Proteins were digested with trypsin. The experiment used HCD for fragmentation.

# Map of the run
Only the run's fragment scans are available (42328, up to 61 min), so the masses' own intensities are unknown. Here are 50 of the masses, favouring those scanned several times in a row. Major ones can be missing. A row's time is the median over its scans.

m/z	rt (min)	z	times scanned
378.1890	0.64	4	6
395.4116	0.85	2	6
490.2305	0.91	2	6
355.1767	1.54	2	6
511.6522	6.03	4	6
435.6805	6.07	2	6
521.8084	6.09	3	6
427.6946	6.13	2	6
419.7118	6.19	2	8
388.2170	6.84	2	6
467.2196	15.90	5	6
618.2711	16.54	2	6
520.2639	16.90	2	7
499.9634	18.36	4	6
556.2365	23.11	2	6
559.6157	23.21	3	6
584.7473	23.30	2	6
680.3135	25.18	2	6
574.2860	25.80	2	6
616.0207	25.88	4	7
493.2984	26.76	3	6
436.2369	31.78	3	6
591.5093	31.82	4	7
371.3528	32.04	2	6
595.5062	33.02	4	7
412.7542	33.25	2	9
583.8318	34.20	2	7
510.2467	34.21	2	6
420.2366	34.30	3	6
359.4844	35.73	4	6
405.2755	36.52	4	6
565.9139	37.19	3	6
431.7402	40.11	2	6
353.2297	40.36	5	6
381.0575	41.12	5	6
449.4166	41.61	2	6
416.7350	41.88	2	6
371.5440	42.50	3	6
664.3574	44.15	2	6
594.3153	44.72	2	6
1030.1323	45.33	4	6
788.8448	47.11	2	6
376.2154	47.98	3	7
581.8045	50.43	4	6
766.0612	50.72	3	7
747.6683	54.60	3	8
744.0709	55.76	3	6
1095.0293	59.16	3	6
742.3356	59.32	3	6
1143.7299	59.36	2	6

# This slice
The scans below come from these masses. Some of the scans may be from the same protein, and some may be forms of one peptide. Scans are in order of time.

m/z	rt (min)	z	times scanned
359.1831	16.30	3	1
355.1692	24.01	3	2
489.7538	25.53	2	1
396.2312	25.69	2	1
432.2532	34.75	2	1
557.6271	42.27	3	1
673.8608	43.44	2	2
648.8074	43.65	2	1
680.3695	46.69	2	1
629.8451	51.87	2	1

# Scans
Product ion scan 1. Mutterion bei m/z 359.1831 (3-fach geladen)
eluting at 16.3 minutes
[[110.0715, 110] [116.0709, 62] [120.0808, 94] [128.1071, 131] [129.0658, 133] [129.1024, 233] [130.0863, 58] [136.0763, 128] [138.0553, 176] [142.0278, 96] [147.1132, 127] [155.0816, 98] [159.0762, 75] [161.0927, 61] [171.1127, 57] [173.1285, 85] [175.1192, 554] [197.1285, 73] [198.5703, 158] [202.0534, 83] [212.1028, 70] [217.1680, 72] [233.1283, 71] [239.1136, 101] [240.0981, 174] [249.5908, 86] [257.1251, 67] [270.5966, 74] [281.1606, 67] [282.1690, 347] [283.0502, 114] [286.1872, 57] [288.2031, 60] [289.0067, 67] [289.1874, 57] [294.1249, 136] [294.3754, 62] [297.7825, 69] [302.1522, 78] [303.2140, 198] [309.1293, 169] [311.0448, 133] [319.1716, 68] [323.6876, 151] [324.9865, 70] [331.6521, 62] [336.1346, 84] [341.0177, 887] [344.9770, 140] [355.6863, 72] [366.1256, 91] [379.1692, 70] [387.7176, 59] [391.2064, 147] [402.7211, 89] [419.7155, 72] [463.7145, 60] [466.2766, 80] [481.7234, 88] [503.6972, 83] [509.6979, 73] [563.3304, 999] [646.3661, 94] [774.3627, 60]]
Peptide: LSTGNHFGSR
Confidence: 0.90
Interpreted peaks:
[[110.0715, 110](imm H) [116.0709, 62](?) [120.0808, 94](imm F) [128.1071, 131](?) [129.0658, 133](?) [129.1024, 233](?) [130.0863, 58](?) [136.0763, 128](?) [138.0553, 176](?) [142.0278, 96](?) [147.1132, 127](?) [155.0816, 98](?) [159.0762, 75](?) [161.0927, 61](?) [171.1127, 57](?) [173.1285, 85](a2) [175.1192, 554](y1) [197.1285, 73](?) [198.5703, 158](?) [202.0534, 83](?) [212.1028, 70](?) [217.1680, 72](?) [233.1283, 71](?) [239.1136, 101](?) [240.0981, 174](?) [249.5908, 86](?) [257.1251, 67](?) [270.5966, 74](?) [281.1606, 67](?) [282.1690, 347](?) [283.0502, 114](?) [286.1872, 57](?) [288.2031, 60](?) [289.0067, 67](?) [289.1874, 57](?) [294.1249, 136](?) [294.3754, 62](?) [297.7825, 69](?) [302.1522, 78](y5++) [303.2140, 198](?) [309.1293, 169](?) [311.0448, 133](?) [319.1716, 68](y3) [323.6876, 151](?) [324.9865, 70](?) [331.6521, 62](?) [336.1346, 84](?) [341.0177, 887](?) [344.9770, 140](?) [355.6863, 72](?) [366.1256, 91](?) [379.1692, 70](y7-NH3++) [387.7176, 59](?) [391.2064, 147](?) [402.7211, 89](?) [419.7155, 72](?) [463.7145, 60](?) [466.2766, 80](?) [481.7234, 88](y9++) [503.6972, 83](?) [509.6979, 73](?) [563.3304, 999](?) [646.3661, 94](?) [774.3627, 60](y7)]

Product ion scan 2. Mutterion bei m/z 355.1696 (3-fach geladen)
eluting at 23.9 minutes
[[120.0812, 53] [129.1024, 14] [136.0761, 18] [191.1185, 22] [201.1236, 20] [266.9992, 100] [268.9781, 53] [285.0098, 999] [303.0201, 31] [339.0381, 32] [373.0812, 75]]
Peptide: AFDLM(ox)HEGK
Confidence: 0.60
Interpreted peaks:
[[120.0812, 53](imm F) [129.1024, 14](y1-H2O) [136.0761, 18](?) [191.1185, 22](a2) [201.1236, 20](?) [266.9992, 100](?) [268.9781, 53](?) [285.0098, 999](?) [303.0201, 31](?) [339.0381, 32](?) [373.0812, 75](?)]

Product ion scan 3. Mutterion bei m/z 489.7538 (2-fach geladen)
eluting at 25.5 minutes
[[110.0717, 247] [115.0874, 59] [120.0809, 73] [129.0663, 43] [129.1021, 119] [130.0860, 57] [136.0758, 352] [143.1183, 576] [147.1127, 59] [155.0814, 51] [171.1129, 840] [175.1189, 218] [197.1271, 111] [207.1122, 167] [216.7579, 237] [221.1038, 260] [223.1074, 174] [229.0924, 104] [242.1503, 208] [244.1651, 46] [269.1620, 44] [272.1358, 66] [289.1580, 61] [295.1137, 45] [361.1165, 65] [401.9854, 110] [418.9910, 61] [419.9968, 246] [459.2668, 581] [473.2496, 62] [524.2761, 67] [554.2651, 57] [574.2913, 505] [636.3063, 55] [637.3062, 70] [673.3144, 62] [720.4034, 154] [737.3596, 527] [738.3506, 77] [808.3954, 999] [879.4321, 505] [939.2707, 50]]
Peptide: VAAYDGLNR
Confidence: 0.99
Interpreted peaks:
[[110.0717, 247](?) [115.0874, 59](?) [120.0809, 73](?) [129.0663, 43](?) [129.1021, 119](?) [130.0860, 57](?) [136.0758, 352](imm Y) [143.1183, 576](a2) [147.1127, 59](?) [155.0814, 51](?) [171.1129, 840](b2) [175.1189, 218](y1) [197.1271, 111](?) [207.1122, 167](?) [216.7579, 237](?) [221.1038, 260](?) [223.1074, 174](?) [229.0924, 104](?) [242.1503, 208](b3) [244.1651, 46](?) [269.1620, 44](?) [272.1358, 66](y2-NH3) [289.1580, 61](y2) [295.1137, 45](?) [361.1165, 65](?) [401.9854, 110](?) [418.9910, 61](?) [419.9968, 246](?) [459.2668, 581](y4) [473.2496, 62](?) [524.2761, 67](?) [554.2651, 57](?) [574.2913, 505](y5) [636.3063, 55](?) [637.3062, 70](?) [673.3144, 62](?) [720.4034, 154](?) [737.3596, 527](y6) [738.3506, 77](?) [808.3954, 999](y7) [879.4321, 505](y8) [939.2707, 50](?)]

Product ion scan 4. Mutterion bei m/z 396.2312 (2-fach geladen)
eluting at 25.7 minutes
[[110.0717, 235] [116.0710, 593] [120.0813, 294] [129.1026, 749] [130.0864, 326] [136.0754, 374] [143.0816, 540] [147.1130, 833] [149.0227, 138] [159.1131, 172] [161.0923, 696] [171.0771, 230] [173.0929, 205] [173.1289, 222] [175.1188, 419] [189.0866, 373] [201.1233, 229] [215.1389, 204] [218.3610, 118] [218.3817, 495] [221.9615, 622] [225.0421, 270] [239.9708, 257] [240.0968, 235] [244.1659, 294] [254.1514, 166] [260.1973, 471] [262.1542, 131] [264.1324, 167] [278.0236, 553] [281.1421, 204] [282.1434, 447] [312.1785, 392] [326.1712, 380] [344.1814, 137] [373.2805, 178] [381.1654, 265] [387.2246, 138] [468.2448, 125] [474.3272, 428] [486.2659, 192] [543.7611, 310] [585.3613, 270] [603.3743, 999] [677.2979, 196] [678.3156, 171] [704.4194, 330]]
Peptide: STETLLK
Confidence: 0.99
Interpreted peaks:
[[110.0717, 235](?) [116.0710, 593](?) [120.0813, 294](?) [129.1026, 749](y1-H2O) [130.0864, 326](y1-NH3) [136.0754, 374](?) [143.0816, 540](?) [147.1130, 833](y1) [149.0227, 138](?) [159.1131, 172](?) [161.0923, 696](a2) [171.0771, 230](b2-H2O) [173.0929, 205](?) [173.1289, 222](?) [175.1188, 419](?) [189.0866, 373](b2) [201.1233, 229](?) [215.1389, 204](?) [218.3610, 118](?) [218.3817, 495](?) [221.9615, 622](?) [225.0421, 270](?) [239.9708, 257](?) [240.0968, 235](?) [244.1659, 294](?) [254.1514, 166](?) [260.1973, 471](y2) [262.1542, 131](?) [264.1324, 167](?) [278.0236, 553](?) [281.1421, 204](?) [282.1434, 447](?) [312.1785, 392](?) [326.1712, 380](internal ETL-H2O) [344.1814, 137](internal ETL) [373.2805, 178](y3) [381.1654, 265](?) [387.2246, 138](prec-H2O++) [468.2448, 125](?) [474.3272, 428](y4) [486.2659, 192](?) [543.7611, 310](?) [585.3613, 270](y5-H2O) [603.3743, 999](y5) [677.2979, 196](?) [678.3156, 171](?) [704.4194, 330](y6)]

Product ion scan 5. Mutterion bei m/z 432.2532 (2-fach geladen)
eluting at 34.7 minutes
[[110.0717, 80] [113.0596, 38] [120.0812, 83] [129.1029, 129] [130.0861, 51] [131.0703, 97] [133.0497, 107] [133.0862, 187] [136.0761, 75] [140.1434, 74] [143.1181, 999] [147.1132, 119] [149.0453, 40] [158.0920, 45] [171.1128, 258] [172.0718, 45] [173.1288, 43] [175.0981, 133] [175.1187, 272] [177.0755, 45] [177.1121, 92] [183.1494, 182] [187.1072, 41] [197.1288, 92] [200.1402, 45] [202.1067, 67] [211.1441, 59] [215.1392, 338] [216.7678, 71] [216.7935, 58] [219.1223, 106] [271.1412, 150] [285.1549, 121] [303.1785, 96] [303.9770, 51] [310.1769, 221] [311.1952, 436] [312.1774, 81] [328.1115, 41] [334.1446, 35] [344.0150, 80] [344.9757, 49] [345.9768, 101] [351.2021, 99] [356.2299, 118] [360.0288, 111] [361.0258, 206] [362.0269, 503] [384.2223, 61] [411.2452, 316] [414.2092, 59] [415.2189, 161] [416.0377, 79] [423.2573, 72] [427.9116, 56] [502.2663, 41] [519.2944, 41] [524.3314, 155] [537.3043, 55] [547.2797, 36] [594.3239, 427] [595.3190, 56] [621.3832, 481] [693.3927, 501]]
Peptide: GIVGNIYK
Confidence: 0.99
Interpreted peaks:
[[110.0717, 80](?) [113.0596, 38](?) [120.0812, 83](?) [129.1029, 129](y1-H2O) [130.0861, 51](y1-NH3) [131.0703, 97](?) [133.0497, 107](?) [133.0862, 187](?) [136.0761, 75](imm Y) [140.1434, 74](?) [143.1181, 999](a2) [147.1132, 119](y1) [149.0453, 40](?) [158.0920, 45](?) [171.1128, 258](b2) [172.0718, 45](?) [173.1288, 43](?) [175.0981, 133](?) [175.1187, 272](?) [177.0755, 45](?) [177.1121, 92](?) [183.1494, 182](?) [187.1072, 41](?) [197.1288, 92](?) [200.1402, 45](?) [202.1067, 67](?) [211.1441, 59](?) [215.1392, 338](?) [216.7678, 71](?) [216.7935, 58](?) [219.1223, 106](?) [271.1412, 150](internal VGN) [285.1549, 121](internal GNI) [303.1785, 96](?) [303.9770, 51](?) [310.1769, 221](y2) [311.1952, 436](?) [312.1774, 81](?) [328.1115, 41](?) [334.1446, 35](?) [344.0150, 80](?) [344.9757, 49](?) [345.9768, 101](?) [351.2021, 99](?) [356.2299, 118](?) [360.0288, 111](?) [361.0258, 206](?) [362.0269, 503](?) [384.2223, 61](internal IVGN) [411.2452, 316](?) [414.2092, 59](?) [415.2189, 161](?) [416.0377, 79](?) [423.2573, 72](y3) [427.9116, 56](?) [502.2663, 41](?) [519.2944, 41](y4-H2O) [524.3314, 155](?) [537.3043, 55](y4) [547.2797, 36](?) [594.3239, 427](y5) [595.3190, 56](?) [621.3832, 481](?) [693.3927, 501](y6)]

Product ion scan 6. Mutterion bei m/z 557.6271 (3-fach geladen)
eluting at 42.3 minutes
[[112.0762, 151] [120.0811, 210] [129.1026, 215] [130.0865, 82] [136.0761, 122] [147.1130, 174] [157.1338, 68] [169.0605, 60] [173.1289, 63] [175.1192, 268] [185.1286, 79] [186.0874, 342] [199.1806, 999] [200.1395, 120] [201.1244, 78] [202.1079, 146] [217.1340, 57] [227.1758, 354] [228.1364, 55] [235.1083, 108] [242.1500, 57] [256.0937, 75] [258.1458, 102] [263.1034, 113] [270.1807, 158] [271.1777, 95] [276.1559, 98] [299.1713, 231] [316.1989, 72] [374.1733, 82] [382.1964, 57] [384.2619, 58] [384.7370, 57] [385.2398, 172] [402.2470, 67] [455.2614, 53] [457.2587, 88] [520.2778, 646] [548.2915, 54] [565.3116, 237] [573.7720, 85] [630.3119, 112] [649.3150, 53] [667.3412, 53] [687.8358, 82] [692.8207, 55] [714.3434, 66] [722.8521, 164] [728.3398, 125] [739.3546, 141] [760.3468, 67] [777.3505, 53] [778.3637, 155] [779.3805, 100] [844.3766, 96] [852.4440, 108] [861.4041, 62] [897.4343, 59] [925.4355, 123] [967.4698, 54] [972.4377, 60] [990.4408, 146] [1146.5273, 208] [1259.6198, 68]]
Peptide: not identified

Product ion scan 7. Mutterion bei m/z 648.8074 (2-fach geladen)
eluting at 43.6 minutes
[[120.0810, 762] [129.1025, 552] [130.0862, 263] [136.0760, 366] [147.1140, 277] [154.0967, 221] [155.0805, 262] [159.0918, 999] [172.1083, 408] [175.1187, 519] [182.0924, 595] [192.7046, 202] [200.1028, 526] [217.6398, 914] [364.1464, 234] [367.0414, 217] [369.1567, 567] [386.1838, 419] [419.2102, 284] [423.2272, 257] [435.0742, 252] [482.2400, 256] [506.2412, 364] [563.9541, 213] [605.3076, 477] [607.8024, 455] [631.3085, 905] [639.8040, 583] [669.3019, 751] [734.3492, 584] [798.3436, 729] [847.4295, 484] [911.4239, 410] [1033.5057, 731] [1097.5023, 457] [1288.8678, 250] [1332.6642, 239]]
Peptide: QAWLEYSPM(ox)R
Confidence: 0.99
Interpreted peaks:
[[120.0810, 762](?) [129.1025, 552](?) [130.0862, 263](?) [136.0760, 366](imm Y) [147.1140, 277](?) [154.0967, 221](?) [155.0805, 262](?) [159.0918, 999](imm W) [172.1083, 408](a2) [175.1187, 519](y1) [182.0924, 595](b2-H2O) [192.7046, 202](?) [200.1028, 526](b2) [217.6398, 914](?) [364.1464, 234](?) [367.0414, 217](?) [369.1567, 567](b3-NH3) [386.1838, 419](b3) [419.2102, 284](y3) [423.2272, 257](?) [435.0742, 252](?) [482.2400, 256](b4-NH3) [506.2412, 364](y4) [563.9541, 213](?) [605.3076, 477](y5-CH4SO) [607.8024, 455](?) [631.3085, 905](?) [639.8040, 583](prec-H2O++) [669.3019, 751](y5) [734.3492, 584](y6-CH4SO) [798.3436, 729](y6) [847.4295, 484](y7-CH4SO) [911.4239, 410](y7) [1033.5057, 731](y8-CH4SO) [1097.5023, 457](y8) [1288.8678, 250](?) [1332.6642, 239](?)]

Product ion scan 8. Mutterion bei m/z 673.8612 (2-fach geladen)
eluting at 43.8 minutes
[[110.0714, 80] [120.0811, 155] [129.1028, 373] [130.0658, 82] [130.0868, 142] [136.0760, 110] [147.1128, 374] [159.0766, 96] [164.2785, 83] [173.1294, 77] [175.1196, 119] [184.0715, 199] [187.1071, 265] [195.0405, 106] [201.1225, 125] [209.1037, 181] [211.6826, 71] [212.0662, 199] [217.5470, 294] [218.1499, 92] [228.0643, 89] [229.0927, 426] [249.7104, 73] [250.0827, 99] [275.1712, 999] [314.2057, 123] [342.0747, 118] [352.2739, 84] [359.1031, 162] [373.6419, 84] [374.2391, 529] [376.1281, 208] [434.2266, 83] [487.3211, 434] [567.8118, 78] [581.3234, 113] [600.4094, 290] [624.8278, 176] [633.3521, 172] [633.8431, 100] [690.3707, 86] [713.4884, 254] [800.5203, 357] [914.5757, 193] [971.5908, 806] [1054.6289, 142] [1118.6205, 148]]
Peptide: NNM(ox)GNSLLLVGAK
Confidence: 0.99
Interpreted peaks:
[[110.0714, 80](?) [120.0811, 155](?) [129.1028, 373](y1-H2O) [130.0658, 82](?) [130.0868, 142](y1-NH3) [136.0760, 110](?) [147.1128, 374](y1) [159.0766, 96](?) [164.2785, 83](?) [173.1294, 77](?) [175.1196, 119](?) [184.0715, 199](?) [187.1071, 265](?) [195.0405, 106](?) [201.1225, 125](y2-NH3) [209.1037, 181](?) [211.6826, 71](?) [212.0662, 199](b2-NH3) [217.5470, 294](?) [218.1499, 92](y2) [228.0643, 89](?) [229.0927, 426](b2) [249.7104, 73](?) [250.0827, 99](?) [275.1712, 999](y3) [314.2057, 123](internal SLL) [342.0747, 118](?) [352.2739, 84](?) [359.1031, 162](b3-NH3) [373.6419, 84](?) [374.2391, 529](y4) [376.1281, 208](b3) [434.2266, 83](?) [487.3211, 434](y5) [567.8118, 78](?) [581.3234, 113](?) [600.4094, 290](y6) [624.8278, 176](?) [633.3521, 172](?) [633.8431, 100](?) [690.3707, 86](?) [713.4884, 254](y7) [800.5203, 357](y8) [914.5757, 193](y9) [971.5908, 806](y10) [1054.6289, 142](y11-CH4SO) [1118.6205, 148](y11)]

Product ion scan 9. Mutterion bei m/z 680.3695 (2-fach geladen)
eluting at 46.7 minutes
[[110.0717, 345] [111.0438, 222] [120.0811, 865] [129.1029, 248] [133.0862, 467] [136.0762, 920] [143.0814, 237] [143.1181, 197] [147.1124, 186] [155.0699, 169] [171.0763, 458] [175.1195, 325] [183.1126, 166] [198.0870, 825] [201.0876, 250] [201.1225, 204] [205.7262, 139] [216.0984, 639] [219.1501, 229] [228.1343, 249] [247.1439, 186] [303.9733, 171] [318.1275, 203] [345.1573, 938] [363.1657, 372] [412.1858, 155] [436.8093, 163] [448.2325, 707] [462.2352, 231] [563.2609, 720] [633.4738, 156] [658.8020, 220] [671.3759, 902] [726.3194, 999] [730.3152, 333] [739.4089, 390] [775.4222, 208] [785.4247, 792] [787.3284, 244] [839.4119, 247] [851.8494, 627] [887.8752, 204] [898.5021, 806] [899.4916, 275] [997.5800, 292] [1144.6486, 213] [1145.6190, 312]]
Peptide: (cam)-GTFVINPEGQIK
Confidence: 0.70
Interpreted peaks:
[[110.0717, 345](?) [111.0438, 222](?) [120.0811, 865](imm F) [129.1029, 248](y1-H2O) [133.0862, 467](?) [136.0762, 920](?) [143.0814, 237](?) [143.1181, 197](?) [147.1124, 186](y1) [155.0699, 169](?) [171.0763, 458](?) [175.1195, 325](?) [183.1126, 166](?) [198.0870, 825](b2-H2O) [201.0876, 250](?) [201.1225, 204](?) [205.7262, 139](?) [216.0984, 639](b2) [219.1501, 229](?) [228.1343, 249](?) [247.1439, 186](?) [303.9733, 171](?) [318.1275, 203](?) [345.1573, 938](b3-H2O) [363.1657, 372](b3) [412.1858, 155](internal PEGQ) [436.8093, 163](?) [448.2325, 707](?) [462.2352, 231](b4) [563.2609, 720](?) [633.4738, 156](?) [658.8020, 220](?) [671.3759, 902](y6) [726.3194, 999](?) [730.3152, 333](?) [739.4089, 390](?) [775.4222, 208](?) [785.4247, 792](y7) [787.3284, 244](?) [839.4119, 247](?) [851.8494, 627](?) [887.8752, 204](?) [898.5021, 806](y8) [899.4916, 275](?) [997.5800, 292](y9) [1144.6486, 213](y10) [1145.6190, 312](?)]

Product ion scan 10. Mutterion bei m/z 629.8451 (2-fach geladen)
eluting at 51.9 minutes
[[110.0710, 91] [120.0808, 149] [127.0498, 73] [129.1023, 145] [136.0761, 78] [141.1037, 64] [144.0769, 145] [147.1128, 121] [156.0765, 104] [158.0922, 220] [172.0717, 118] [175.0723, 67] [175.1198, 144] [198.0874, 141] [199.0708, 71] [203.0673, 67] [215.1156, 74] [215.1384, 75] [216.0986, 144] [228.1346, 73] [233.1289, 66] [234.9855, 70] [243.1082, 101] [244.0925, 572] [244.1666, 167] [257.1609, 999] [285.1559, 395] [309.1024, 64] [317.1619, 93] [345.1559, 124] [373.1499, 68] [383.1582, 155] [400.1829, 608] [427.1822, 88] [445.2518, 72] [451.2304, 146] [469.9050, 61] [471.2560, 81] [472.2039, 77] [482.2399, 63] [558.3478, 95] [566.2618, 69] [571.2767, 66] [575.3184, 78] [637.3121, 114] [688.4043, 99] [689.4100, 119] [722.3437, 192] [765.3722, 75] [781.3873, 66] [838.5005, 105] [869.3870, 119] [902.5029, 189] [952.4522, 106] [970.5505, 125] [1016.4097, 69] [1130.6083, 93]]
Peptide: (cam)-ADLDVIM(ox)IAPK
Confidence: 0.65
Lower-ranked matches: AD(cam)LDVIM(ox)IAPK (0.20)
Interpreted peaks, assuming the first:
[[110.0710, 91](?) [120.0808, 149](?) [127.0498, 73](?) [129.1023, 145](y1-H2O) [136.0761, 78](?) [141.1037, 64](?) [144.0769, 145](?) [147.1128, 121](y1) [156.0765, 104](?) [158.0922, 220](?) [172.0717, 118](?) [175.0723, 67](?) [175.1198, 144](?) [198.0874, 141](?) [199.0708, 71](?) [203.0673, 67](?) [215.1156, 74](?) [215.1384, 75](?) [216.0986, 144](a2) [228.1346, 73](?) [233.1289, 66](?) [234.9855, 70](?) [243.1082, 101](?) [244.0925, 572](b2) [244.1666, 167](y2) [257.1609, 999](?) [285.1559, 395](?) [309.1024, 64](?) [317.1619, 93](?) [345.1559, 124](?) [373.1499, 68](?) [383.1582, 155](?) [400.1829, 608](?) [427.1822, 88](?) [445.2518, 72](?) [451.2304, 146](?) [469.9050, 61](?) [471.2560, 81](?) [472.2039, 77](b4) [482.2399, 63](?) [558.3478, 95](?) [566.2618, 69](?) [571.2767, 66](b5) [575.3184, 78](y5) [637.3121, 114](?) [688.4043, 99](y6) [689.4100, 119](?) [722.3437, 192](?) [765.3722, 75](?) [781.3873, 66](?) [838.5005, 105](y8-CH4SO) [869.3870, 119](?) [902.5029, 189](y8) [952.4522, 106](?) [970.5505, 125](?) [1016.4097, 69](?) [1130.6083, 93](y10)]

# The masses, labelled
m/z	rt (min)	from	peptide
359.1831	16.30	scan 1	LSTGNHFGSR
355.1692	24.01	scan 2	AFDLM(ox)HEGK (uncertain)
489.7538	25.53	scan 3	VAAYDGLNR
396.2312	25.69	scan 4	STETLLK
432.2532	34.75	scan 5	GIVGNIYK
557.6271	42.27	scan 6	unassigned
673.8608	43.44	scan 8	NNM(ox)GNSLLLVGAK
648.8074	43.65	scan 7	QAWLEYSPM(ox)R
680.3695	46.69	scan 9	(cam)-GTFVINPEGQIK (uncertain)
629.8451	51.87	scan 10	(cam)-ADLDVIM(ox)IAPK (site uncertain)